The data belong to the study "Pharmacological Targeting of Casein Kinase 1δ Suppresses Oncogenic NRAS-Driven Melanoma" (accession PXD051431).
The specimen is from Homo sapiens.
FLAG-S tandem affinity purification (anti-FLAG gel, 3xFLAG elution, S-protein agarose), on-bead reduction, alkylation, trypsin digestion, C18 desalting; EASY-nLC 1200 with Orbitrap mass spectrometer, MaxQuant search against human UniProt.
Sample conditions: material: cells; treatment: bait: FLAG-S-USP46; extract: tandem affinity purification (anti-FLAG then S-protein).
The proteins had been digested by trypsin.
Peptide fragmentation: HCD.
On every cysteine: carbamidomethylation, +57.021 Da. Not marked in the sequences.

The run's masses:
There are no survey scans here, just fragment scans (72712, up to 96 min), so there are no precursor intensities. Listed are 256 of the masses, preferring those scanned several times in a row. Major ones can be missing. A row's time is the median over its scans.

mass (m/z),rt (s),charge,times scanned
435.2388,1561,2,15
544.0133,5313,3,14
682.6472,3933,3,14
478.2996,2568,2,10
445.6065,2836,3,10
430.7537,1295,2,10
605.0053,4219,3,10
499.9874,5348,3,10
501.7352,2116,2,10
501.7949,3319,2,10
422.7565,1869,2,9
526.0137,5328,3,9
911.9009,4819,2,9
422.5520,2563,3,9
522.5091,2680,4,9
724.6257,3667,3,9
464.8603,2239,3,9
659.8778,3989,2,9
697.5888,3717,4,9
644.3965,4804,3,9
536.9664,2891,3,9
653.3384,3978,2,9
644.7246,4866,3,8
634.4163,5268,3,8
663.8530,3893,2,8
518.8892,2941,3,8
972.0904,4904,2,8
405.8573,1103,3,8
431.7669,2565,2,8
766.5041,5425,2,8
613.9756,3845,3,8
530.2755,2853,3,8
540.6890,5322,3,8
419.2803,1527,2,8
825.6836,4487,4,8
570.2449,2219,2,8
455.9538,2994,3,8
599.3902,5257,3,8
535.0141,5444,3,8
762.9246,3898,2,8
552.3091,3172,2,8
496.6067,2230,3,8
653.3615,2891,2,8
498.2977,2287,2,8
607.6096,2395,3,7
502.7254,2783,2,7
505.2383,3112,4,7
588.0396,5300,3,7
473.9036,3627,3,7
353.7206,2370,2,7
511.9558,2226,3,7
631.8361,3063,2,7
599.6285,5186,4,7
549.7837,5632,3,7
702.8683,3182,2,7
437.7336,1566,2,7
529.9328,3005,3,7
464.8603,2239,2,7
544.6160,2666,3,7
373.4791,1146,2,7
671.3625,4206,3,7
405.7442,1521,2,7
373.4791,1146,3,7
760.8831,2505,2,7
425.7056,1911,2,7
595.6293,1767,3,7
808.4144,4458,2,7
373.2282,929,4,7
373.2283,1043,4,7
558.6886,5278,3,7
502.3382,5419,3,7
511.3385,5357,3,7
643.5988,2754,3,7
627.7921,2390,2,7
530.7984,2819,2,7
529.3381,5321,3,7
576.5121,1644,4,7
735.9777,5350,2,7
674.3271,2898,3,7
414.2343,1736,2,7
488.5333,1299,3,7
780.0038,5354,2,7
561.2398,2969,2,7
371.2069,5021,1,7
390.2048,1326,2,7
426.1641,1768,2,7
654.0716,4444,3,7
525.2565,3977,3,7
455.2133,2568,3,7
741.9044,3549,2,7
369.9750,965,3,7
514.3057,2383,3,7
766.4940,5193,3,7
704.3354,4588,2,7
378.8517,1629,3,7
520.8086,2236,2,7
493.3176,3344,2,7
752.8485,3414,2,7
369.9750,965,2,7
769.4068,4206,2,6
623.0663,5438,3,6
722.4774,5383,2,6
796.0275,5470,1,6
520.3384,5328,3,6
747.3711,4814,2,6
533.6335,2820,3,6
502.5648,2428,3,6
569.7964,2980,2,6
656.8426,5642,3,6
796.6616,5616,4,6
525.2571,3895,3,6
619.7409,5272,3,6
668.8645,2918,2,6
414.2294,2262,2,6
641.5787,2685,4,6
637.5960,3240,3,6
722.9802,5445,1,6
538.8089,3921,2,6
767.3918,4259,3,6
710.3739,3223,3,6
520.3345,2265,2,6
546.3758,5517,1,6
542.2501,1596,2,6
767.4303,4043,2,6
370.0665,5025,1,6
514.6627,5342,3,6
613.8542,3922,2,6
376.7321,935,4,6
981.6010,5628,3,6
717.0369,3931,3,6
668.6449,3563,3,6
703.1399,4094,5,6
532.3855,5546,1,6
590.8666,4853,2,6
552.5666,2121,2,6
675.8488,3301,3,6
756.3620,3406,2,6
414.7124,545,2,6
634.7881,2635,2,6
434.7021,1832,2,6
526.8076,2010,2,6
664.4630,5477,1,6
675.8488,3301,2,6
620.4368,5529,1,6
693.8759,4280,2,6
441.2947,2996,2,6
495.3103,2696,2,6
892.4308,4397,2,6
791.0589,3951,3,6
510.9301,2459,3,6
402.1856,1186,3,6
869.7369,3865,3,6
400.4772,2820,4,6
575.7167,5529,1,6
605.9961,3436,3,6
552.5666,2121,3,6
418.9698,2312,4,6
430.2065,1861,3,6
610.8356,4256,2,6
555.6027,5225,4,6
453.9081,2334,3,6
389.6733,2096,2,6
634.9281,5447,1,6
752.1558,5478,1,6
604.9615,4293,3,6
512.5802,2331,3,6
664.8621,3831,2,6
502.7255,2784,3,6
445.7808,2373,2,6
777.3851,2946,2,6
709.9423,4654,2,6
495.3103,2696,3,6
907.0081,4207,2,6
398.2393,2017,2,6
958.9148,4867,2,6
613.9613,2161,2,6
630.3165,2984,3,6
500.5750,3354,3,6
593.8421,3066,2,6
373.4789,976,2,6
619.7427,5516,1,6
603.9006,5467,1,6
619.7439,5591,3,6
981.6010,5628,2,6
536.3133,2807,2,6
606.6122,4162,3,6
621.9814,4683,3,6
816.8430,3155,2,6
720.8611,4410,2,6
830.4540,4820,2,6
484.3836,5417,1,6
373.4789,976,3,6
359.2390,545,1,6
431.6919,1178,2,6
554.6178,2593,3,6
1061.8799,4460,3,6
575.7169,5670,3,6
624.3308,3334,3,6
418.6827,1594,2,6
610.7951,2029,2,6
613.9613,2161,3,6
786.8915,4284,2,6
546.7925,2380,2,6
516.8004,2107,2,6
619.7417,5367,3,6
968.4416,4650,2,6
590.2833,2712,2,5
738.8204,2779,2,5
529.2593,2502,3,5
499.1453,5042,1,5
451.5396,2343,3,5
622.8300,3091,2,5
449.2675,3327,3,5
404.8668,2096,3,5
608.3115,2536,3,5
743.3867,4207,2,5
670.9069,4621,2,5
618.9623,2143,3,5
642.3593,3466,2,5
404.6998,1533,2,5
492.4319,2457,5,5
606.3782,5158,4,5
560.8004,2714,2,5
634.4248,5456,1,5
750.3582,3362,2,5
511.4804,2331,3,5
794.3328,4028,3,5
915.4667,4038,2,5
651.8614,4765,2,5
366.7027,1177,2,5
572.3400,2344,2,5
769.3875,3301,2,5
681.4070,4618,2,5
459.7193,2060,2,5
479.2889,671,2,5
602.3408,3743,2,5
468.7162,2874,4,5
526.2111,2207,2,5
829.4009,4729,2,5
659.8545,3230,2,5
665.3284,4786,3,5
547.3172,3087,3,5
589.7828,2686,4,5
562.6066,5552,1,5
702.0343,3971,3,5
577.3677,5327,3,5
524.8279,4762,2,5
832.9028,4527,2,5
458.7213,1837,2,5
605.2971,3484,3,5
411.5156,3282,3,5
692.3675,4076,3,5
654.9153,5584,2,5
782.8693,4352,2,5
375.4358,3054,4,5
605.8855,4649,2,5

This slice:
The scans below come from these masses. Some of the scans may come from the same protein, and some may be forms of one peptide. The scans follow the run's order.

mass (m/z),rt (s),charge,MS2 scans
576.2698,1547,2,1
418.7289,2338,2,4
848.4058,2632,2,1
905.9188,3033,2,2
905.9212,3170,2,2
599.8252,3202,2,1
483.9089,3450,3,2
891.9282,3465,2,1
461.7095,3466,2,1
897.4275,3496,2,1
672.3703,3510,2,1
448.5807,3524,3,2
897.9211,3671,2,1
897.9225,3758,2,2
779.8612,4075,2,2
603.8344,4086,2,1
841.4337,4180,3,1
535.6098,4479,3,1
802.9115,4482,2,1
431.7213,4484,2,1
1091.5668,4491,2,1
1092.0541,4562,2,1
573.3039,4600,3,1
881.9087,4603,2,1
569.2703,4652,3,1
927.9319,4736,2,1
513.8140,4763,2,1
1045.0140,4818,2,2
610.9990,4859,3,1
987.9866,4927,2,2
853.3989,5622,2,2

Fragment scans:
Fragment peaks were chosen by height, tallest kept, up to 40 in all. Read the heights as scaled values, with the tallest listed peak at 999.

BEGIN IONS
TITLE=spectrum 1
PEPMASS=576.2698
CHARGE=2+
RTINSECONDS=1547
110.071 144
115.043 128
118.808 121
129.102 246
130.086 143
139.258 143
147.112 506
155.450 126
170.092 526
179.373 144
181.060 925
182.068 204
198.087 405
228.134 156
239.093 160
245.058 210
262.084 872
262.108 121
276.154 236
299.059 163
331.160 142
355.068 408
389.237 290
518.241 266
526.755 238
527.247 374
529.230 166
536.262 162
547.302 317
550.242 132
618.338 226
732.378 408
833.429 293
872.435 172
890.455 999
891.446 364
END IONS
Match: NM[Oxidation]GTNASALEK - confident
Source protein: Ubiquitin carboxyl-terminal hydrolase 46 (USP46, P62068)
Annotation: 129.102 [y1-H2O], 130.086 [y1-NH3], 147.112 [y1], 198.087 [b2-CH4SO], 245.058 [b2-NH3], 262.084 [b2], 276.154 [y2], 389.237 [y3], 547.302 [y5], 618.338 [y6], 732.378 [y7], 833.429 [y8], 872.435 [y9-H2O], 890.455 [y9]

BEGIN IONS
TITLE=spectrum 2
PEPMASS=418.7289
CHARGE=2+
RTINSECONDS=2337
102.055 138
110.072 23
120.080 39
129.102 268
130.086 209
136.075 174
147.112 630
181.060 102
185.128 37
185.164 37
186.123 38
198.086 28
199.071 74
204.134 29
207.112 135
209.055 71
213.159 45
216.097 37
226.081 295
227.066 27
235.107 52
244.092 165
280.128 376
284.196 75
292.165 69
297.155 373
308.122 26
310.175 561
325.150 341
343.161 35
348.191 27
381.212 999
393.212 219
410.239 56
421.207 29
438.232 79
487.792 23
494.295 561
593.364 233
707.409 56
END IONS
Match: ENVLAYK - confident
Source protein: Ubiquitin carboxyl-terminal hydrolase 46 (USP46, P62068)
Annotation: 102.055 [a1], 129.102 [y1-H2O], 130.086 [y1-NH3], 136.075 [imm(Y)], 147.112 [y1], 185.128 [LA internal], 185.164 [VL-CO internal], 207.112 [AY-CO internal], 213.159 [VL internal], 216.097 [a2], 226.081 [b2-H2O], 227.066 [b2-NH3], 235.107 [AY internal], 244.092 [b2], 284.196 [VLA internal], 292.165 [y2-H2O], 310.175 [y2], 325.150 [b3-H2O], 343.161 [b3], 348.191 [LAY internal], 381.212 [y3], 438.232 [b4-H2O], 494.295 [y4], 593.364 [y5], 707.409 [y6]

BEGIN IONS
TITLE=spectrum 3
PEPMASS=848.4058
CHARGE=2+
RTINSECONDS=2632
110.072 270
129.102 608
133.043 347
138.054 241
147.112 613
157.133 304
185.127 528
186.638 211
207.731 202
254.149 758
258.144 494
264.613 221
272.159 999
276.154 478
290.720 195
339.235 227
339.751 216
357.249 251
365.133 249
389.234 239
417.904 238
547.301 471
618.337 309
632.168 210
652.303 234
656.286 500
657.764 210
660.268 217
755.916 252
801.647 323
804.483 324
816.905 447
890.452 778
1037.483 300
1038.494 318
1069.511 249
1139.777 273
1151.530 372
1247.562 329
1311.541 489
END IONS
Compared with scan 1, the neutral mass is about 544.27 Da heavier. The peaks in common include scan 1's y1, y2, y3, y5, y6 and y9.
Match: IASICNM[Oxidation]GTNASALEK - confident
Source protein: Ubiquitin carboxyl-terminal hydrolase 46 (USP46, P62068)
Annotation: 129.102 [y1-H2O], 133.043 [imm(C(cam))], 147.112 [y1], 157.133 [a2], 185.127 [b2], 254.149 [b3-H2O], 258.144 [y2-H2O], 272.159 [b3], 276.154 [y2], 389.234 [y3], 547.301 [y5], 618.337 [y6], 656.286 [y12++], 890.452 [y9], 1037.483 [y10], 1038.494 [y10 13C], 1151.530 [y11], 1247.562 [y12-CH4SO], 1311.541 [y12]

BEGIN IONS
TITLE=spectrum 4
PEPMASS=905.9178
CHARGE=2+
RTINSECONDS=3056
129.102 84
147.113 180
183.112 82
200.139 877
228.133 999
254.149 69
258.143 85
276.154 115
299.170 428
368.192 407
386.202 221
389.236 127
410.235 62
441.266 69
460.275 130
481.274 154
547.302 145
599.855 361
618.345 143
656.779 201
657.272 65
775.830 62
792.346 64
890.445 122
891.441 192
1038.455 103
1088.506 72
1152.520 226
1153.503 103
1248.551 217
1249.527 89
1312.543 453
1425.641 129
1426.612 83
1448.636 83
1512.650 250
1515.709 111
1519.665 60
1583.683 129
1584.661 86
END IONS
Against scan 3, the neutral mass is about 115.02 Da heavier. The peaks in common include that scan's y1, y2, y3, y5 and y6. Shifted by that mass: scan 3's y10 to 1152.520 (y11 here).
Match: NIASICNM[Oxidation]GTN[Deamidated]ASALEK - probable; else NIASICN[Deamidated]M[Oxidation]GTNASALEK - unlikely
The doubt is over which residue is modified.
Source protein: Ubiquitin carboxyl-terminal hydrolase 46 (USP46, P62068)
Annotation for the first candidate: 129.102 [y1-H2O], 147.113 [y1], 200.139 [a2], 228.133 [b2], 258.143 [y2-H2O], 276.154 [y2], 299.170 [b3], 368.192 [b4-H2O], 386.202 [b4], 389.236 [y3], 460.275 [y4], 481.274 [b5-H2O], 547.302 [y5], 618.345 [y6], 656.779 [y12++], 792.346 [y15++], 891.441 [y9], 1152.520 [y11], 1248.551 [y12-CH4SO], 1312.543 [y12], 1425.641 [y13], 1512.650 [y14], 1583.683 [y15]

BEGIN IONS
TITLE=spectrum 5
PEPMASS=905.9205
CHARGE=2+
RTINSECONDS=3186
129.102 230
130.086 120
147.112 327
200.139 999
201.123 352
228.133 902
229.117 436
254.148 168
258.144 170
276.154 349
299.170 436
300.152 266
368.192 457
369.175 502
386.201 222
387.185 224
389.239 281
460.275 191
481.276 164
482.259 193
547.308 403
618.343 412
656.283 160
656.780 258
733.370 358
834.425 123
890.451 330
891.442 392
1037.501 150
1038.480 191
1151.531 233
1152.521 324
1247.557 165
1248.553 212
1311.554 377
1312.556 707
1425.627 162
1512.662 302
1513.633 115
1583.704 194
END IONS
The same precursor as scan 4, but 2 min later. Shared peaks include that scan's y6, y9, y11, y12, y12++, y13, y14 and y15.
Match: NIASICNM[Oxidation]GTN[Deamidated]ASALEK - confident
Source protein: Ubiquitin carboxyl-terminal hydrolase 46 (USP46, P62068)
Annotation: 129.102 [y1-H2O], 130.086 [y1-NH3], 147.112 [y1], 200.139 [a2], 201.123 [SI internal], 228.133 [b2], 258.144 [y2-H2O], 276.154 [y2], 299.170 [b3], 368.192 [b4-H2O], 369.175 [b4-NH3], 386.201 [b4], 389.239 [y3], 460.275 [y4], 481.276 [b5-H2O], 482.259 [b5-NH3], 547.308 [y5], 618.343 [y6], 656.780 [y12++], 733.370 [y7], 834.425 [y8], 891.442 [y9], 1038.480 [y10], 1152.521 [y11], 1248.553 [y12-CH4SO], 1312.556 [y12], 1425.627 [y13], 1512.662 [y14], 1583.704 [y15]

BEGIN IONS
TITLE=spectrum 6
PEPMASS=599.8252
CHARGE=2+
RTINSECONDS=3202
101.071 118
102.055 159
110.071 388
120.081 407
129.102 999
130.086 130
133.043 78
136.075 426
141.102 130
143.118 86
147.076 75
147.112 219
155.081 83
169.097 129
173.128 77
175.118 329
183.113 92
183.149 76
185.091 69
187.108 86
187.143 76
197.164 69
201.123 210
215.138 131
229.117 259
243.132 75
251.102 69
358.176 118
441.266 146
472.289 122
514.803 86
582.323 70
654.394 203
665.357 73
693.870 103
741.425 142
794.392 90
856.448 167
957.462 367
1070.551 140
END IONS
Match: KIYEFTLQ[Deamidated]R - probable
Source protein: Unconventional myosin-Ib (MYO1B, O43795)
Annotation: 102.055 [imm(E)], 120.081 [imm(F)], 136.075 [imm(Y)], 175.118 [y1], 665.357 [y5], 794.392 [y6], 957.462 [y7], 1070.551 [y8]

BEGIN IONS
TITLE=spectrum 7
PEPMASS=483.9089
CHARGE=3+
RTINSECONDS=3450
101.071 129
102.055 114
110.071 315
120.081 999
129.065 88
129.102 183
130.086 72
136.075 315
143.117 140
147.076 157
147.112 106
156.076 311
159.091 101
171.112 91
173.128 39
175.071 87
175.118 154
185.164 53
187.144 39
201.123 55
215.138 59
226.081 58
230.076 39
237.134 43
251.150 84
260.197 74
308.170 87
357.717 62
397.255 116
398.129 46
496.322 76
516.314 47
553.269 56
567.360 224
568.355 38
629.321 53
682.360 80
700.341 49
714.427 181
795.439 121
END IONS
Match: SSQNDGFFAVHLK - confident
Source protein: Unconventional myosin-Ib (MYO1B, O43795)
Annotation: 101.071 [imm(Q)], 110.071 [imm(H)], 120.081 [imm(F)], 129.102 [y1-H2O], 130.086 [y1-NH3], 143.117 [AV-CO internal], 147.076 [a2], 147.112 [y1], 171.112 [AV internal], 175.071 [b2], 230.076 [ND internal], 237.134 [VH internal], 251.150 [HL internal], 260.197 [y2], 308.170 [AVH internal], 357.717 [y6++], 397.255 [y3], 496.322 [y4], 567.360 [y5], 629.321 [y11-H2O++], 714.427 [y6]

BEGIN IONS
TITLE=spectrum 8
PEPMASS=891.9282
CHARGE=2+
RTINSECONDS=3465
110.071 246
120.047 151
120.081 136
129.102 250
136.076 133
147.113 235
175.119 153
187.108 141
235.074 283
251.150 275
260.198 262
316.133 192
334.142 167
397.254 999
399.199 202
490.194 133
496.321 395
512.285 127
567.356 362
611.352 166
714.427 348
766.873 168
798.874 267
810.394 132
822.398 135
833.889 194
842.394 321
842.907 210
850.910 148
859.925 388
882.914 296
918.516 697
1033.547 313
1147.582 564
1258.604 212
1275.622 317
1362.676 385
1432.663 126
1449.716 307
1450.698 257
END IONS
Compared with scan 7, this peptide measures about 333.14 Da heavier. Recurring here: scan 7's y1, y2, y3, y4, y5 and y6.
Match: VSM[Oxidation]SSQNDGFFAVHLK - confident
Source protein: Unconventional myosin-Ib (MYO1B, O43795)
Annotation: 110.071 [imm(H)], 120.081 [imm(F)], 129.102 [y1-H2O], 147.113 [y1], 187.108 [b2], 235.074 [SM[Oxidation] internal], 251.150 [HL internal], 260.198 [y2], 316.133 [b3-H2O], 334.142 [b3], 397.254 [y3], 490.194 [b5-H2O], 496.321 [y4], 567.356 [y5], 714.427 [y6], 766.873 [y14-CH4SO++], 798.874 [y14++], 810.394 [y15-CH4SO++], 833.889 [y15-NH3++], 842.394 [y15++], 859.925 [precursor-CH4SO++], 882.914 [precursor-H2O++], 918.516 [y8], 1033.547 [y9], 1147.582 [y10], 1258.604 [y11-NH3], 1362.676 [y12], 1432.663 [y13-NH3], 1449.716 [y13]

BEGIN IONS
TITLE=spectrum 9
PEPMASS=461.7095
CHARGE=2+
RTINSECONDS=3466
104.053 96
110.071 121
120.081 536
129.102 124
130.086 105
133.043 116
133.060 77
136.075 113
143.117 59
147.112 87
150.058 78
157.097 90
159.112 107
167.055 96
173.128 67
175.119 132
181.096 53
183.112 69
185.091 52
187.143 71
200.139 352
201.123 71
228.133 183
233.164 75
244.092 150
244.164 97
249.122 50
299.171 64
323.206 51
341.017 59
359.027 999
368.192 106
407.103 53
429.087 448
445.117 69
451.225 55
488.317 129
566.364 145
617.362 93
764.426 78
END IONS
Match: unknown

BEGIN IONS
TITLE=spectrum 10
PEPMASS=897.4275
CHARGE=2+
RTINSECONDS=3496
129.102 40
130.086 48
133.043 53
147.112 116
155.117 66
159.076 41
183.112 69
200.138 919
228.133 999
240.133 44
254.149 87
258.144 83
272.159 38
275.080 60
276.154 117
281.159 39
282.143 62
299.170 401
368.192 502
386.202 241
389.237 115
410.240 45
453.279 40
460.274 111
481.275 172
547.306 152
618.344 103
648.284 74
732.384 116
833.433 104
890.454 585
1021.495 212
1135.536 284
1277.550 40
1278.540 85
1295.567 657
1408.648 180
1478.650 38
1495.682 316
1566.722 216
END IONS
Compared with scan 4, the neutral mass is about 16.98 Da lighter. Recurring here: that scan's b3, b4, y1, y2, y3, y4, y5 and y6. Shifted by that mass, divided by the ion's charge: that scan's y11 to 1135.536, y12 to 1295.567, y12++ to 648.284, y13 to 1408.648, y14 to 1495.682.
Match: NIASICNMGTNASALEK - confident
Source protein: Ubiquitin carboxyl-terminal hydrolase 46 (USP46, P62068)
Annotation: 129.102 [y1-H2O], 130.086 [y1-NH3], 133.043 [imm(C(cam))], 147.112 [y1], 159.076 [AS internal], 200.138 [a2], 228.133 [b2], 254.149 [IAS-H2O internal], 258.144 [y2-H2O], 272.159 [IAS internal], 275.080 [CN internal], 276.154 [y2], 281.159 [b3-H2O], 282.143 [b3-NH3], 299.170 [b3], 368.192 [b4-H2O], 386.202 [b4], 389.237 [y3], 460.274 [y4], 481.275 [b5-H2O], 547.306 [y5], 618.344 [y6], 648.284 [y12++], 732.384 [y7], 833.433 [y8], 890.454 [y9], 1021.495 [y10], 1135.536 [y11], 1277.550 [y12-H2O], 1278.540 [y12-NH3], 1295.567 [y12], 1408.648 [y13], 1478.650 [y14-NH3], 1495.682 [y14], 1566.722 [y15]

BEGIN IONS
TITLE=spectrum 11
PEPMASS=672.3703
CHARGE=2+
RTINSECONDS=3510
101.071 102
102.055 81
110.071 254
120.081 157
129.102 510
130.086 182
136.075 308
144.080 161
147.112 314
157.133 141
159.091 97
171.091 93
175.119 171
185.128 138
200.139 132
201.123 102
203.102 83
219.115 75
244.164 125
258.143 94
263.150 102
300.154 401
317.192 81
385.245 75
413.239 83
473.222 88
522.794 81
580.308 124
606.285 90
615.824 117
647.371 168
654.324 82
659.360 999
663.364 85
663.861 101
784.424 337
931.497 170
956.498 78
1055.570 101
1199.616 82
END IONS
Match: LADLFHSIATQK - confident
Source protein: Ubiquitin carboxyl-terminal hydrolase 46 (USP46, P62068) (or a close relative)
Annotation: 101.071 [imm(Q)], 110.071 [imm(H)], 120.081 [imm(F)], 129.102 [y1-H2O], 130.086 [y1-NH3], 147.112 [y1], 157.133 [a2], 185.128 [b2], 201.123 [SI internal], 258.143 [y2-NH3], 300.154 [b3], 385.245 [a4], 413.239 [b4], 522.794 [y9++], 580.308 [y10++], 615.824 [y11++], 647.371 [y6], 663.364 [precursor-H2O++], 663.861 [precursor-NH3++], 784.424 [y7], 931.497 [y8]

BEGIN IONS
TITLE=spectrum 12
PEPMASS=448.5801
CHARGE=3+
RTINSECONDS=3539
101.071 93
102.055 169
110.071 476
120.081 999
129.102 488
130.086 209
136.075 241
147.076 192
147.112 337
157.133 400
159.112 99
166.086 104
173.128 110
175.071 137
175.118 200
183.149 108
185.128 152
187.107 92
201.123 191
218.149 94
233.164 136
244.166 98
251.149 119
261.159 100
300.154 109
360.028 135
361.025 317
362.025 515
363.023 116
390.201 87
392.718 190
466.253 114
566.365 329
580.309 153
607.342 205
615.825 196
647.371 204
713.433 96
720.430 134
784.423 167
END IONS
Same neutral mass as scan 11, in a different charge state and at about the same time. The peaks in common include that scan's b2, b3, y1, y6, y7, y10++ and y11++.
Match: LADLFHSIATQK - confident
Source protein: Ubiquitin carboxyl-terminal hydrolase 46 (USP46, P62068) (or a close relative)
Annotation: 101.071 [imm(Q)], 110.071 [imm(H)], 120.081 [imm(F)], 129.102 [y1-H2O], 130.086 [y1-NH3], 147.112 [y1], 157.133 [a2], 173.128 [SI-CO internal], 185.128 [b2], 201.123 [SI internal], 233.164 [LF-CO internal], 261.159 [LF internal], 300.154 [b3], 392.718 [y7++], 466.253 [y8++], 580.309 [y10++], 615.825 [y11++], 647.371 [y6], 784.423 [y7]

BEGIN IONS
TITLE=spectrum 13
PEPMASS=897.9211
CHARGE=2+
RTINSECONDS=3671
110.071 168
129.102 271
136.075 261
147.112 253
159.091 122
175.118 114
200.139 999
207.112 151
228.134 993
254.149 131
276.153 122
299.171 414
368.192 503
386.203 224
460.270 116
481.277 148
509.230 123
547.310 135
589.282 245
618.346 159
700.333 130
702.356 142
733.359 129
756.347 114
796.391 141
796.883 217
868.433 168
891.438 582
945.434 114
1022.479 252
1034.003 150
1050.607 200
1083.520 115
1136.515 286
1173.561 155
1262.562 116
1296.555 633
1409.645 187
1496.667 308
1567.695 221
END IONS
Compared with scan 10, the neutral mass is about 0.99 Da heavier. Shared peaks include scan 10's b2, b3, b4, y1, y2, y4, y5 and y6. Shifted by that mass: that scan's y7 to 733.359, y9 to 891.438, y10 to 1022.479, y11 to 1136.515, y12 to 1296.555.
Match: NIASICNMGTN[Deamidated]ASALEK - confident
Source protein: Ubiquitin carboxyl-terminal hydrolase 46 (USP46, P62068)
Annotation: 129.102 [y1-H2O], 147.112 [y1], 200.139 [a2], 228.134 [b2], 276.153 [y2], 299.171 [b3], 368.192 [b4-H2O], 386.203 [b4], 460.270 [y4], 481.277 [b5-H2O], 547.310 [y5], 618.346 [y6], 733.359 [y7], 756.347 [b7-NH3], 891.438 [y9], 1022.479 [y10], 1136.515 [y11], 1296.555 [y12], 1409.645 [y13], 1496.667 [y14], 1567.695 [y15]

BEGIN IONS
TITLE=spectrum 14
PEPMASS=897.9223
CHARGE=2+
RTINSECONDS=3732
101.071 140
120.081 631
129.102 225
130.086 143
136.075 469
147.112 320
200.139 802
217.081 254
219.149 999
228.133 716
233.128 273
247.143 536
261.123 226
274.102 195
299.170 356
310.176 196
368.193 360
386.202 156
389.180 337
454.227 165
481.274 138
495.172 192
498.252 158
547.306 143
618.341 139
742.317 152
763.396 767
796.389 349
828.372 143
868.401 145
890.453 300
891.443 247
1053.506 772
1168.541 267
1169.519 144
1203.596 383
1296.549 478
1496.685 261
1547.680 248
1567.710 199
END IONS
The same precursor as scan 13. A modification may sit on another residue here, which would move the fragments between the two sites. Shared peaks include scan 13's b2, b3, b4, y1, y5, y6, y12 and y15.
Match: NIASICN[Deamidated]MGTNASALEK - possible; else NIASICNMGTN[Deamidated]ASALEK - unlikely
The doubt is over which residue is modified.
Source protein: Ubiquitin carboxyl-terminal hydrolase 46 (USP46, P62068)
Annotation for the first candidate: 129.102 [y1-H2O], 130.086 [y1-NH3], 147.112 [y1], 200.139 [a2], 228.133 [b2], 299.170 [b3], 368.193 [b4-H2O], 386.202 [b4], 481.274 [b5-H2O], 547.306 [y5], 618.341 [y6], 890.453 [y9], 1296.549 [y12], 1567.710 [y15]

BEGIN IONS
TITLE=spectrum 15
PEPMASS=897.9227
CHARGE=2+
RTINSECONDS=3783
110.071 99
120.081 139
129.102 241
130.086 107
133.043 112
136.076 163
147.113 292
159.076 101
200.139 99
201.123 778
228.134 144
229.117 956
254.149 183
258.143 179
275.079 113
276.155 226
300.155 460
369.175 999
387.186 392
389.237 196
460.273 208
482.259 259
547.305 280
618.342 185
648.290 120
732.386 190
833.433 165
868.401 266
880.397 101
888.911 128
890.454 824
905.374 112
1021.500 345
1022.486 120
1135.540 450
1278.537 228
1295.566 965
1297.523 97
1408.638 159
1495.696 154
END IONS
The same precursor as scan 13, but 2 min later. A modification may sit on another residue here, which would move the fragments between the two sites. Shared peaks include scan 13's y1, y2, y4, y5 and y6.
Match: N[Deamidated]IASICNMGTNASALEK - confident
Source protein: Ubiquitin carboxyl-terminal hydrolase 46 (USP46, P62068)
Annotation: 129.102 [y1-H2O], 130.086 [y1-NH3], 133.043 [imm(C(cam))], 147.113 [y1], 159.076 [AS internal], 201.123 [a2], 229.117 [b2], 258.143 [y2-H2O], 275.079 [CN internal], 276.155 [y2], 300.155 [b3], 369.175 [b4-H2O], 387.186 [b4], 389.237 [y3], 460.273 [y4], 482.259 [b5-H2O], 547.305 [y5], 618.342 [y6], 648.290 [y12++], 732.386 [y7], 833.433 [y8], 888.911 [precursor-H2O++], 890.454 [y9], 905.374 [b8], 1021.500 [y10], 1135.540 [y11], 1278.537 [y12-NH3], 1295.566 [y12], 1408.638 [y13], 1495.696 [y14]

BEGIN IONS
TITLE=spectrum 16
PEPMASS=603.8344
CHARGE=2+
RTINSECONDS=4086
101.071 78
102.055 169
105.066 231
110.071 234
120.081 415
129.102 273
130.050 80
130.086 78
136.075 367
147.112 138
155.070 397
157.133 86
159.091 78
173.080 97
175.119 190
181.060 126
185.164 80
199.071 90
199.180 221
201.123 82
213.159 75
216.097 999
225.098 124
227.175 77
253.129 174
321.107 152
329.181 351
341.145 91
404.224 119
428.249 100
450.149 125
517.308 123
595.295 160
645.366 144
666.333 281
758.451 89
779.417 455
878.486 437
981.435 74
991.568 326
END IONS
Match: SQIVIAAWYR - confident
Source protein: Unconventional myosin-Ib (MYO1B, O43795)
Annotation: 101.071 [imm(Q)], 136.075 [imm(Y)], 159.091 [imm(W)], 175.119 [y1], 185.164 [IV-CO internal], 199.071 [b2-NH3], 213.159 [IV internal], 216.097 [b2], 329.181 [b3], 428.249 [b4], 595.295 [y4], 666.333 [y5], 779.417 [y6], 878.486 [y7], 991.568 [y8]

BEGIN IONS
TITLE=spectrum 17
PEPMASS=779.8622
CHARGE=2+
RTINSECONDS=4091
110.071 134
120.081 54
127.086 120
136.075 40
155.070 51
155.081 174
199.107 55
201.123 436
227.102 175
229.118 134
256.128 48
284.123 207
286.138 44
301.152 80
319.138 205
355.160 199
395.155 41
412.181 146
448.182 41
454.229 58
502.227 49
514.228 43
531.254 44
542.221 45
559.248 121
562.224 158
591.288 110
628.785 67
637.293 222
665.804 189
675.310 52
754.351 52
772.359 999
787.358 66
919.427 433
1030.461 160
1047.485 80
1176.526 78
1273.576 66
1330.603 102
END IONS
Match: DIGPEQFPINEHY - confident
Source protein: Ubiquitin carboxyl-terminal hydrolase 46 (USP46, P62068)
Annotation: 110.071 [imm(H)], 120.081 [imm(F)], 127.086 [GP-CO internal], 136.075 [imm(Y)], 155.081 [GP internal], 199.107 [PE-CO internal], 201.123 [a2], 227.102 [PE internal], 229.118 [b2], 284.123 [GPE internal], 286.138 [b3], 319.138 [y2], 355.160 [PEQ internal], 412.181 [GPEQ internal], 448.182 [y3], 454.229 [PINE internal], 502.227 [PEQF internal], 562.224 [y4], 591.288 [PINEH internal], 628.785 [y10-NH3++], 637.293 [y10++], 665.804 [y11++], 675.310 [y5], 754.351 [y6-H2O], 772.359 [y6], 787.358 [b7], 919.427 [y7], 1030.461 [y8-NH3], 1047.485 [y8], 1176.526 [y9], 1273.576 [y10], 1330.603 [y11]

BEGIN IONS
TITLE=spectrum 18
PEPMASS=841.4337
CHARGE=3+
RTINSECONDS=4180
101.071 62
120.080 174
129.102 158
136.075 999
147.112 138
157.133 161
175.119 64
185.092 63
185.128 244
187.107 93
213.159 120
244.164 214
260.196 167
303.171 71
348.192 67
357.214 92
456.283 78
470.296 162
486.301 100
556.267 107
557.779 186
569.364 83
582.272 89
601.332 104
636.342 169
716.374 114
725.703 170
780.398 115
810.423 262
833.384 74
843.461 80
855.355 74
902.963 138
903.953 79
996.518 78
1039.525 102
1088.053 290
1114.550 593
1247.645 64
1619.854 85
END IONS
Match: ALYPSSVGQPFQGAYLEIN[Deamidated]KNPK - probable; else ALYPSSVGQPFQGAYLEINKN[Deamidated]PK - unlikely
The doubt is over which residue is modified.
Source protein: Unconventional myosin-Ib (MYO1B, O43795)
Annotation for the first candidate: 101.071 [imm(Q)], 120.080 [imm(F)], 129.102 [y1-H2O], 136.075 [imm(Y)], 147.112 [y1], 157.133 [a2], 185.092 [PS internal], 185.128 [b2], 187.107 [SV internal], 244.164 [y2], 348.192 [b3], 357.214 [IN[Deamidated]K internal], 486.301 [y4], 556.267 [PSSVGQ internal], 601.332 [y5], 725.703 [y20+++], 810.423 [y14++], 843.461 [y7], 902.963 [y16++], 1039.525 [y19++], 1088.053 [y20++]

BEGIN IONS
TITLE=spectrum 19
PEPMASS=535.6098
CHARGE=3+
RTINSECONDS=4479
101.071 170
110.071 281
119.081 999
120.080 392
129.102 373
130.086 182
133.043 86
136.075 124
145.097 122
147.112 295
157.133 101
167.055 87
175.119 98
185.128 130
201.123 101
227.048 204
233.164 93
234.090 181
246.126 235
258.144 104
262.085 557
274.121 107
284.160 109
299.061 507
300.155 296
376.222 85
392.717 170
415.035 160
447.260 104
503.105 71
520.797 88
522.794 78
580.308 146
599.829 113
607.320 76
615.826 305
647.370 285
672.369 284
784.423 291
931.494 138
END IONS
Compared with scan 11, the neutral mass is about 261.08 Da heavier. Recurring here: that scan's y1, y6, y7, y8, y9++, y10++ and y11++.
Match: TCLADLFHSIATQK - confident
Source protein: Ubiquitin carboxyl-terminal hydrolase 46 (USP46, P62068) (or a close relative)
Annotation: 101.071 [imm(Q)], 110.071 [imm(H)], 120.080 [imm(F)], 129.102 [y1-H2O], 130.086 [y1-NH3], 133.043 [imm(C(cam))], 147.112 [y1], 157.133 [LA-CO internal], 185.128 [LA internal], 201.123 [SI internal], 234.090 [a2], 246.126 [CL-CO internal], 258.144 [y2-NH3], 262.085 [b2], 274.121 [CL internal], 300.155 [LAD internal], 376.222 [y3], 392.717 [y7++], 447.260 [y4], 522.794 [y9++], 580.308 [y10++], 615.826 [y11++], 647.370 [y6], 672.369 [y12++], 784.423 [y7], 931.494 [y8]

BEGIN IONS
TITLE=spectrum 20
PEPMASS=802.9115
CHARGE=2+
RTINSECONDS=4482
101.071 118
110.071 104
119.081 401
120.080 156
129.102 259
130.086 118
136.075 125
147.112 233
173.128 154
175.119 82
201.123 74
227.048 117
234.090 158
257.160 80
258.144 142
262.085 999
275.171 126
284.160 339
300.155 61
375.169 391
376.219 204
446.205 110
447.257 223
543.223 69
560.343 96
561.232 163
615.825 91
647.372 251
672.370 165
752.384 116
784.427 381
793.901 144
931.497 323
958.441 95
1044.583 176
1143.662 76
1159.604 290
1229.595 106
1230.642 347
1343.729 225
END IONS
The same neutral mass as scan 19, at another charge and at about the same time. The peaks in common include that scan's y1, y3, y4, y6, y7, y8, y11++ and y12++.
Match: TCLADLFHSIATQK - confident
Source protein: Ubiquitin carboxyl-terminal hydrolase 46 (USP46, P62068) (or a close relative)
Annotation: 101.071 [imm(Q)], 110.071 [imm(H)], 120.080 [imm(F)], 129.102 [y1-H2O], 130.086 [y1-NH3], 147.112 [y1], 173.128 [SI-CO internal], 201.123 [SI internal], 234.090 [a2], 257.160 [y2-H2O], 258.144 [y2-NH3], 262.085 [b2], 275.171 [y2], 300.155 [LAD internal], 375.169 [b3], 376.219 [y3], 446.205 [b4], 447.257 [y4], 543.223 [b5-H2O], 560.343 [y5], 561.232 [b5], 615.825 [y11++], 647.372 [y6], 672.370 [y12++], 752.384 [y13++], 784.427 [y7], 793.901 [precursor-H2O++], 931.497 [y8], 958.441 [b8], 1044.583 [y9], 1159.604 [y10], 1229.595 [b11], 1230.642 [y11], 1343.729 [y12]

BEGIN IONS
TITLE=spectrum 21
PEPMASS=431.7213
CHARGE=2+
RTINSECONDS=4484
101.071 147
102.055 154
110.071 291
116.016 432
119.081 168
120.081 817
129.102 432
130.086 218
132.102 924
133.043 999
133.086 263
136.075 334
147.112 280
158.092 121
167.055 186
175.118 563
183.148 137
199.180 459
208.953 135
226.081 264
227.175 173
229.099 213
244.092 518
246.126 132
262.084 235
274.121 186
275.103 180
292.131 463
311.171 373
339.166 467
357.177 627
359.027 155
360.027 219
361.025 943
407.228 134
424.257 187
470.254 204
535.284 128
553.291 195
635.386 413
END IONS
Match: ENLLTCL - confident
Source protein: Ubiquitin carboxyl-terminal hydrolase 46 (USP46, P62068) (or a close relative)
Annotation: 102.055 [a1], 132.102 [y1], 133.043 [imm(C(cam))], 226.081 [b2-H2O], 244.092 [b2], 274.121 [y2-H2O], 292.131 [y2], 339.166 [b3-H2O], 357.177 [b3], 470.254 [b4], 553.291 [b5-H2O]

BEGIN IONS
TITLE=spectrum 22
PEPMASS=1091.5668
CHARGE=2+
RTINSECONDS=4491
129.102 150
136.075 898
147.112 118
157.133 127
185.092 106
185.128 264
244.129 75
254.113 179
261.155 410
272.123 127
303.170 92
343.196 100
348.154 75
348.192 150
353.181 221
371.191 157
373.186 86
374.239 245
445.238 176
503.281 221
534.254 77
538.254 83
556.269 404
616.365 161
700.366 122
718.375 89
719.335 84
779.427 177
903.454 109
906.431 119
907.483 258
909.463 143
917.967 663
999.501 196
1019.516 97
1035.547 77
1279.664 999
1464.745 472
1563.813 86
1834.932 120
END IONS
Compared with scan 18, this peptide measures about 340.16 Da lighter. The peaks in common include scan 18's b2, b3 and y1. Moved by the same mass, divided by the ion's charge: scan 18's y20++ to 917.967 (y17++ here).
Match: ALYPSSVGQPFQGAYLEINK - confident
Source protein: Unconventional myosin-Ib (MYO1B, O43795)
Annotation: 129.102 [y1-H2O], 136.075 [imm(Y)], 147.112 [y1], 157.133 [a2], 185.092 [PS internal], 185.128 [b2], 244.129 [y2-NH3], 254.113 [PSS-H2O internal], 261.155 [y2], 272.123 [PSS internal], 348.154 [YPS internal], 348.192 [b3], 371.191 [PSSV internal], 373.186 [QPF internal], 374.239 [y3], 445.238 [b4], 503.281 [y4], 556.269 [PSSVGQ internal], 616.365 [y5], 700.366 [b7-H2O], 718.375 [b7], 779.427 [y6], 903.454 [b9], 907.483 [y8], 917.967 [y17++], 999.501 [y18++], 1035.547 [y9], 1279.664 [y11], 1464.745 [y13], 1563.813 [y14], 1834.932 [y17]

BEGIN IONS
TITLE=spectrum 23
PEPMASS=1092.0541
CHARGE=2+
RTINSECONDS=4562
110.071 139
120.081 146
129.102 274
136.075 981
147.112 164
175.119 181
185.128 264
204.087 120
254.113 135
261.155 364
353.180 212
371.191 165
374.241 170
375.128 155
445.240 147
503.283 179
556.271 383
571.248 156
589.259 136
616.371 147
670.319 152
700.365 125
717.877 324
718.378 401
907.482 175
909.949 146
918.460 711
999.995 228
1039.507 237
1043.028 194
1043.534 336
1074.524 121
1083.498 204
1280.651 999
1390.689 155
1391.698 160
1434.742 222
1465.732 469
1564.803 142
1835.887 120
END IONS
Against scan 22, this peptide measures about 0.97 Da heavier. Recurring here: scan 22's b4, b7, y1, y2, y3, y4, y5 and y8. Shifted by that mass, divided by the ion's charge: scan 22's y11 to 1280.651, y13 to 1465.732, y14 to 1564.803, y17++ to 918.460, y18++ to 999.995.
Match: ALYPSSVGQPFQ[Deamidated]GAYLEINK - probable
Source protein: Unconventional myosin-Ib (MYO1B, O43795)
Annotation: 120.081 [imm(F)], 129.102 [y1-H2O], 136.075 [imm(Y)], 147.112 [y1], 185.128 [b2], 261.155 [y2], 371.191 [PSSV internal], 374.241 [y3], 445.240 [b4], 503.283 [y4], 556.271 [PSSVGQ internal], 616.371 [y5], 700.365 [b7-H2O], 718.378 [b7], 907.482 [y8], 909.949 [y17-NH3++], 918.460 [y17++], 999.995 [y18++], 1280.651 [y11], 1390.689 [y12-H2O], 1391.698 [y12-NH3], 1465.732 [y13], 1564.803 [y14]

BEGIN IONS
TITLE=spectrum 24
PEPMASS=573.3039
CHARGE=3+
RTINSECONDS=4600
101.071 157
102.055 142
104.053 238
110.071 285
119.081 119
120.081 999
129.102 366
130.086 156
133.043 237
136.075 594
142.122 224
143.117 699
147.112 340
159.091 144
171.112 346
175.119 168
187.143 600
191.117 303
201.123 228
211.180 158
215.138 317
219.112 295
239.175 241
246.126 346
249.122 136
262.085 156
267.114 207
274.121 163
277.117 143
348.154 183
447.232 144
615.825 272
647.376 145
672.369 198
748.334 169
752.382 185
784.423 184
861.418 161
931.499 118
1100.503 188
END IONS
Compared with scan 20, the neutral mass is about 113.08 Da heavier. Shared peaks include that scan's y1, y6, y7, y8, y11++, y12++ and y13++.
Match: LTCLADLFHSIATQK - confident
Source protein: Ubiquitin carboxyl-terminal hydrolase 46 (USP46, P62068) (or a close relative)
Annotation: 101.071 [imm(Q)], 110.071 [imm(H)], 120.081 [imm(F)], 129.102 [y1-H2O], 130.086 [y1-NH3], 133.043 [imm(C(cam))], 147.112 [y1], 187.143 [a2], 215.138 [b2], 615.825 [y11++], 647.376 [y6], 672.369 [y12++], 752.382 [y13++], 784.423 [y7], 931.499 [y8]

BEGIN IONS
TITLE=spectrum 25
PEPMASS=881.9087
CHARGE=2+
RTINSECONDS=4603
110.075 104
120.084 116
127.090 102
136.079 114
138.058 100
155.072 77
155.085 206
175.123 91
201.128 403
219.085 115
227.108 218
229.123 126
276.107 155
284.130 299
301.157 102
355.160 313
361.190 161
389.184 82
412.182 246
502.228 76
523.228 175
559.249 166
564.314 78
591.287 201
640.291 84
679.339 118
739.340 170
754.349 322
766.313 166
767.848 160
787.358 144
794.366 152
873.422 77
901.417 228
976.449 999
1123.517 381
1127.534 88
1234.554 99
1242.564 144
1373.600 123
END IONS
Relative to scan 17, this peptide measures about 204.09 Da heavier. Shared peaks include scan 17's b7. Moved by the same mass, divided by the ion's charge: scan 17's y2 to 523.228 (y4 here), y4 to 766.313 (y6 here), y6 to 976.449 (y8 here), y7 to 1123.517 (y9 here), y10++ to 739.340 (y12++ here).
Match: DIGPEQFPINEHYFG - probable
Source protein: Ubiquitin carboxyl-terminal hydrolase 46 (USP46, P62068)
Annotation: 355.160 [PEQ internal], 412.182 [GPEQ internal], 502.228 [PEQF internal], 523.228 [y4], 591.287 [PINEH internal], 640.291 [b6], 739.340 [y12++], 754.349 [PINEHY internal], 766.313 [y6], 767.848 [y13++], 787.358 [b7], 976.449 [y8], 1123.517 [y9], 1234.554 [y10-NH3]

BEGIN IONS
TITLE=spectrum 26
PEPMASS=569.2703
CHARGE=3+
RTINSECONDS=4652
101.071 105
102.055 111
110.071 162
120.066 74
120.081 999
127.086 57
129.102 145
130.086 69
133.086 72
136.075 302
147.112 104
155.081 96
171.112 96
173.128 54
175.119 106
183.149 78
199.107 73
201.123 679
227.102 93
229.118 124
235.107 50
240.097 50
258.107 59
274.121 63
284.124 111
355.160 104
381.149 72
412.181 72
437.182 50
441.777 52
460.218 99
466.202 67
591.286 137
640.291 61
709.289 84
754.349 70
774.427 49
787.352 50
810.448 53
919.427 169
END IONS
Against scan 25, the neutral mass is about 57.01 Da lighter. Recurring here: scan 25's b6 and b7. Moved by the same mass: scan 25's y4 to 466.202 (y3 here), y6 to 709.289 (y5 here), y8 to 919.427 (y7 here).
Match: DIGPEQFPINEHYF - likely
Source protein: Ubiquitin carboxyl-terminal hydrolase 46 (USP46, P62068), if the peptide is right
Annotation: 101.071 [imm(Q)], 102.055 [imm(E)], 110.071 [imm(H)], 120.081 [imm(F)], 127.086 [GP-CO internal], 136.075 [imm(Y)], 155.081 [GP internal], 171.112 [IG internal], 199.107 [PE-CO internal], 201.123 [a2], 227.102 [PE internal], 229.118 [b2], 240.097 [EQ-H2O internal], 258.107 [EQ internal], 284.124 [GPE internal], 355.160 [PEQ internal], 381.149 [NEH internal], 412.181 [GPEQ internal], 460.218 [y7++], 466.202 [y3], 591.286 [PINEH internal], 640.291 [b6], 709.289 [y5], 754.349 [PINEHY internal], 787.352 [b7], 919.427 [y7]

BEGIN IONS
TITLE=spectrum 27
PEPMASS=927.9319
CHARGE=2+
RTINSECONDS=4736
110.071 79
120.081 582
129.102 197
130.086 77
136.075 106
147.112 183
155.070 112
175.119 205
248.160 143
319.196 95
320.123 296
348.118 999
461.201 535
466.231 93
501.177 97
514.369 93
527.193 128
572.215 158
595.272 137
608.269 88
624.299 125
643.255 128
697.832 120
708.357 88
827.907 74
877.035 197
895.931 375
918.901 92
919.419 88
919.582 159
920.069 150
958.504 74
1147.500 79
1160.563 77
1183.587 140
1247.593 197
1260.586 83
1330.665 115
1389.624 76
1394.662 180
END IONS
Match: [Formyl]-GDFLFSSDHLIEM[Oxidation]ATK - probable
Source protein: Unconventional myosin-Ib (MYO1B, O43795)
Annotation: 110.071 [imm(H)], 120.081 [imm(F)], 129.102 [y1-H2O], 130.086 [y1-NH3], 147.112 [y1], 248.160 [y2], 319.196 [y3], 320.123 [a3], 348.118 [b3], 461.201 [b4], 466.231 [y4], 595.272 [y5], 608.269 [b5], 624.299 [y11++], 697.832 [y12++], 708.357 [y6], 827.907 [y14++], 895.931 [precursor-CH4SO++], 919.419 [precursor-NH3++], 958.504 [y8], 1147.500 [b10], 1160.563 [y10], 1183.587 [y11-CH4SO], 1247.593 [y11], 1260.586 [b11], 1330.665 [y12-CH4SO], 1389.624 [b12], 1394.662 [y12]

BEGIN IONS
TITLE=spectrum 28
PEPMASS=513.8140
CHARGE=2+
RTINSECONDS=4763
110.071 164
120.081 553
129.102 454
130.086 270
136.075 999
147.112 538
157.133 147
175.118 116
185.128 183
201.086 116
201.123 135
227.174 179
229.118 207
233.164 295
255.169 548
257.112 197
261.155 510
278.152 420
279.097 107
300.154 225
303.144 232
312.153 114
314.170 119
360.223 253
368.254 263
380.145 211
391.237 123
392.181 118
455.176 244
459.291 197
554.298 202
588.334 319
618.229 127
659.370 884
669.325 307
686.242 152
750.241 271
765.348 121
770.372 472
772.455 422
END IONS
Match: [Formyl]-IIIAEVVNK - probable
Source protein: Unconventional myosin-Ib (MYO1B, O43795)
Annotation: 129.102 [y1-H2O], 130.086 [y1-NH3], 147.112 [y1], 227.174 [a2], 255.169 [b2], 261.155 [y2], 300.154 [AEV internal], 314.170 [IAE internal], 360.223 [y3], 368.254 [b3], 459.291 [y4], 588.334 [y5], 659.370 [y6], 772.455 [y7]

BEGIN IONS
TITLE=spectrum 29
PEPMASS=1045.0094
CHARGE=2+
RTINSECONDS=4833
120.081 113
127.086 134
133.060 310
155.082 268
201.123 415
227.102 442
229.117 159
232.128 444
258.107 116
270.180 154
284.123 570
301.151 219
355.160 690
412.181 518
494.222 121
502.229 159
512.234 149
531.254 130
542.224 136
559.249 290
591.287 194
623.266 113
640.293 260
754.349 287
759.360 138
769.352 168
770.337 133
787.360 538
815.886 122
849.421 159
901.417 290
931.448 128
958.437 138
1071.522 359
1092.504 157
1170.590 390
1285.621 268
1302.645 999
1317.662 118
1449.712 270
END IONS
Compared with scan 25, this peptide measures about 326.20 Da heavier. Recurring here: that scan's b6 and b7. Shifted by that mass: scan 25's y4 to 849.421 (y7 here), y6 to 1092.504 (y9 here), y8 to 1302.645 (y11 here), y9 to 1449.712 (y12 here).
Match: DIGPEQFPINEHYFGLVN - probable
Source protein: Ubiquitin carboxyl-terminal hydrolase 46 (USP46, P62068)
Annotation: 120.081 [imm(F)], 127.086 [GP-CO internal], 133.060 [y1], 155.082 [GP internal], 201.123 [a2], 227.102 [PE internal], 229.117 [b2], 232.128 [y2], 258.107 [EQ internal], 270.180 [GLV internal], 284.123 [GPE internal], 355.160 [PEQ internal], 412.181 [GPEQ internal], 494.222 [b5-H2O], 502.229 [PEQF internal], 512.234 [b5], 591.287 [PINEH internal], 623.266 [b6-NH3], 640.293 [b6], 754.349 [PINEHY internal], 759.360 [a7], 769.352 [b7-H2O], 770.337 [b7-NH3], 787.360 [b7], 849.421 [y7], 1092.504 [y9], 1285.621 [y11-NH3], 1302.645 [y11], 1449.712 [y12]

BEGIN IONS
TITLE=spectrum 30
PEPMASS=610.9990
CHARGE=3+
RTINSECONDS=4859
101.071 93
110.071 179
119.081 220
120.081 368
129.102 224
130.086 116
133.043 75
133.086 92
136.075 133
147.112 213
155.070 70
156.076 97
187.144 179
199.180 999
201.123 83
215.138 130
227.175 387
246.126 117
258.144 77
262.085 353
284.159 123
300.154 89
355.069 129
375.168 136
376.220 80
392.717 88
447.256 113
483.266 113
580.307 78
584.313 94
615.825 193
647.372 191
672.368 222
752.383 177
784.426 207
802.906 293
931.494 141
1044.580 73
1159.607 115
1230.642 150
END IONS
Relative to scan 24, the neutral mass is about 113.09 Da heavier. Shared peaks include that scan's y1, y6, y7, y8, y11++ and y13++.
Match: LLTCLADLFHSIATQK - confident
Source protein: Ubiquitin carboxyl-terminal hydrolase 46 (USP46, P62068) (or a close relative)
Annotation: 101.071 [imm(Q)], 110.071 [imm(H)], 120.081 [imm(F)], 129.102 [y1-H2O], 130.086 [y1-NH3], 133.043 [imm(C(cam))], 147.112 [y1], 187.144 [LT-CO internal], 199.180 [a2], 201.123 [SI internal], 215.138 [LT internal], 227.175 [b2], 258.144 [y2-NH3], 262.085 [TC internal], 300.154 [LAD internal], 375.168 [LTC internal], 376.220 [y3], 392.717 [y7++], 447.256 [y4], 580.307 [y10++], 615.825 [y11++], 647.372 [y6], 672.368 [b6], 752.383 [y13++], 784.426 [y7], 802.906 [y14++], 931.494 [y8], 1044.580 [y9], 1159.607 [y10], 1230.642 [y11]

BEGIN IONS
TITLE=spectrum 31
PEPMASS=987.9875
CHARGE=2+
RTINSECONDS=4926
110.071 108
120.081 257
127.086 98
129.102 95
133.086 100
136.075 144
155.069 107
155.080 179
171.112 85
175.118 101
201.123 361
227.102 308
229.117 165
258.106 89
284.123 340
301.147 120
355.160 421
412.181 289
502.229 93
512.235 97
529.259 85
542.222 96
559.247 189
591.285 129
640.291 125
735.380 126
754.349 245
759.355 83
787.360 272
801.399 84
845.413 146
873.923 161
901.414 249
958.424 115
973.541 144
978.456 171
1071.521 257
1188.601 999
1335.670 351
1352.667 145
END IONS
Against scan 29, the neutral mass is about 114.04 Da lighter. The peaks in common include that scan's b2, b5, b6 and b7. Moved by the same mass: that scan's y7 to 735.380 (y6 here), y9 to 978.456 (y8 here), y11 to 1188.601 (y10 here), y12 to 1335.670 (y11 here).
Match: DIGPEQFPINEHYFGLV - probable
Source protein: Ubiquitin carboxyl-terminal hydrolase 46 (USP46, P62068)
Annotation: 110.071 [imm(H)], 120.081 [imm(F)], 127.086 [GP-CO internal], 136.075 [imm(Y)], 155.080 [GP internal], 171.112 [IG internal], 201.123 [a2], 227.102 [PE internal], 229.117 [b2], 258.106 [EQ internal], 284.123 [GPE internal], 355.160 [PEQ internal], 412.181 [GPEQ internal], 502.229 [PEQF internal], 512.235 [b5], 591.285 [PINEH internal], 640.291 [b6], 735.380 [y6], 754.349 [PINEHY internal], 787.360 [b7], 845.413 [y14++], 873.923 [y15++], 978.456 [y8], 1188.601 [y10], 1335.670 [y11]

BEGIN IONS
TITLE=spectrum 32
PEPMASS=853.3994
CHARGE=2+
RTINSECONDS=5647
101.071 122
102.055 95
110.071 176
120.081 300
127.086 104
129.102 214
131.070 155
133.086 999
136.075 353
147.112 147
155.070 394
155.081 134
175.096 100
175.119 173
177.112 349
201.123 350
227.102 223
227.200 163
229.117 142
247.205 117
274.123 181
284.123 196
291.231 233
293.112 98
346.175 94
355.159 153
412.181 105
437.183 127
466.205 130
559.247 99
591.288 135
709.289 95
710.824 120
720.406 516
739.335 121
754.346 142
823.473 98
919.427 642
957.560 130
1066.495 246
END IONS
Relative to scan 25, this peptide measures about 57.02 Da lighter. Shifted by that mass, divided by the ion's charge: scan 25's y4 to 466.205 (y3 here), y6 to 709.289 (y5 here), y8 to 919.427 (y7 here), y9 to 1066.495 (y8 here), y12++ to 710.824 (y11++ here).
Match: DIGPEQFPINEHYF - probable
Source protein: Ubiquitin carboxyl-terminal hydrolase 46 (USP46, P62068)
Annotation: 101.071 [imm(Q)], 102.055 [imm(E)], 110.071 [imm(H)], 120.081 [imm(F)], 136.075 [imm(Y)], 201.123 [a2], 229.117 [b2], 284.123 [GPE internal], 355.159 [PEQ internal], 412.181 [GPEQ internal], 466.205 [y3], 591.288 [PINEH internal], 709.289 [y5], 710.824 [y11++], 739.335 [y12++], 754.346 [PINEHY internal], 919.427 [y7], 1066.495 [y8]

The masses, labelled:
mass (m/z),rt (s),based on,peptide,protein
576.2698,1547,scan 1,NM[Oxidation]GTNASALEK,USP46
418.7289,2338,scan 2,ENVLAYK,USP46
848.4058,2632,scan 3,IASICNM[Oxidation]GTNASALEK,USP46
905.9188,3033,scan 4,NIASICNM[Oxidation]GTN[Deamidated]ASALEK (site uncertain),USP46
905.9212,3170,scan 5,NIASICNM[Oxidation]GTN[Deamidated]ASALEK,USP46
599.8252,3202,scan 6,KIYEFTLQ[Deamidated]R,MYO1B
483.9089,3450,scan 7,SSQNDGFFAVHLK,MYO1B
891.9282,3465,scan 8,VSM[Oxidation]SSQNDGFFAVHLK,MYO1B
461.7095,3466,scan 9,unassigned,-
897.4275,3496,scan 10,NIASICNMGTNASALEK,USP46
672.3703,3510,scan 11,LADLFHSIATQK,USP46 (or a close relative)
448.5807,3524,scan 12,LADLFHSIATQK,USP46 (or a close relative)
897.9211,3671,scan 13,NIASICNMGTN[Deamidated]ASALEK,USP46
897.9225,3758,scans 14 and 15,N[Deamidated]IASICNMGTNASALEK,USP46
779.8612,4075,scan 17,DIGPEQFPINEHY,USP46
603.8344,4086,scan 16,SQIVIAAWYR,MYO1B
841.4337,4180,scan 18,ALYPSSVGQPFQGAYLEIN[Deamidated]KNPK (site uncertain),MYO1B
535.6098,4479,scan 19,TCLADLFHSIATQK,USP46 (or a close relative)
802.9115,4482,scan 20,TCLADLFHSIATQK,USP46 (or a close relative)
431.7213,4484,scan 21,ENLLTCL,USP46 (or a close relative)
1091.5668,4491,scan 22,ALYPSSVGQPFQGAYLEINK,MYO1B
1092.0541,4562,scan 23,ALYPSSVGQPFQ[Deamidated]GAYLEINK,MYO1B
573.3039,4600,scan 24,LTCLADLFHSIATQK,USP46 (or a close relative)
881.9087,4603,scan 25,DIGPEQFPINEHYFG,USP46
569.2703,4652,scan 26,DIGPEQFPINEHYF (uncertain),"USP46, if the peptide is right"
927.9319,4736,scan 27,[Formyl]-GDFLFSSDHLIEM[Oxidation]ATK,MYO1B
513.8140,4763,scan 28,[Formyl]-IIIAEVVNK,MYO1B
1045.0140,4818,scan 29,DIGPEQFPINEHYFGLVN,USP46
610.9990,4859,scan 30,LLTCLADLFHSIATQK,USP46 (or a close relative)
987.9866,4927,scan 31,DIGPEQFPINEHYFGLV,USP46
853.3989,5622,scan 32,DIGPEQFPINEHYF,USP46

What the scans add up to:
- Scans 1, 2, 3, 4, 5, 10, 11, 12, 13, 14, 15, 17, 19, 20, 21, 24, 25, 29, 30, 31 and 32: 14 peptides of Ubiquitin carboxyl-terminal hydrolase 46 (USP46, P62068). These scans cover residues 5-39, 61-67 and 74-91 of its 366 residues. 5 of the peptides could also come from a close relative. Scan 26 may belong here too.
- Scans 6, 7, 8, 16, 18, 22, 23, 27 and 28: 8 peptides of Unconventional myosin-Ib (MYO1B, O43795). These scans cover residues 730-739, 868-876, 953-975, 987-995, 1037-1052 and 1061-1076 of its 1136 residues.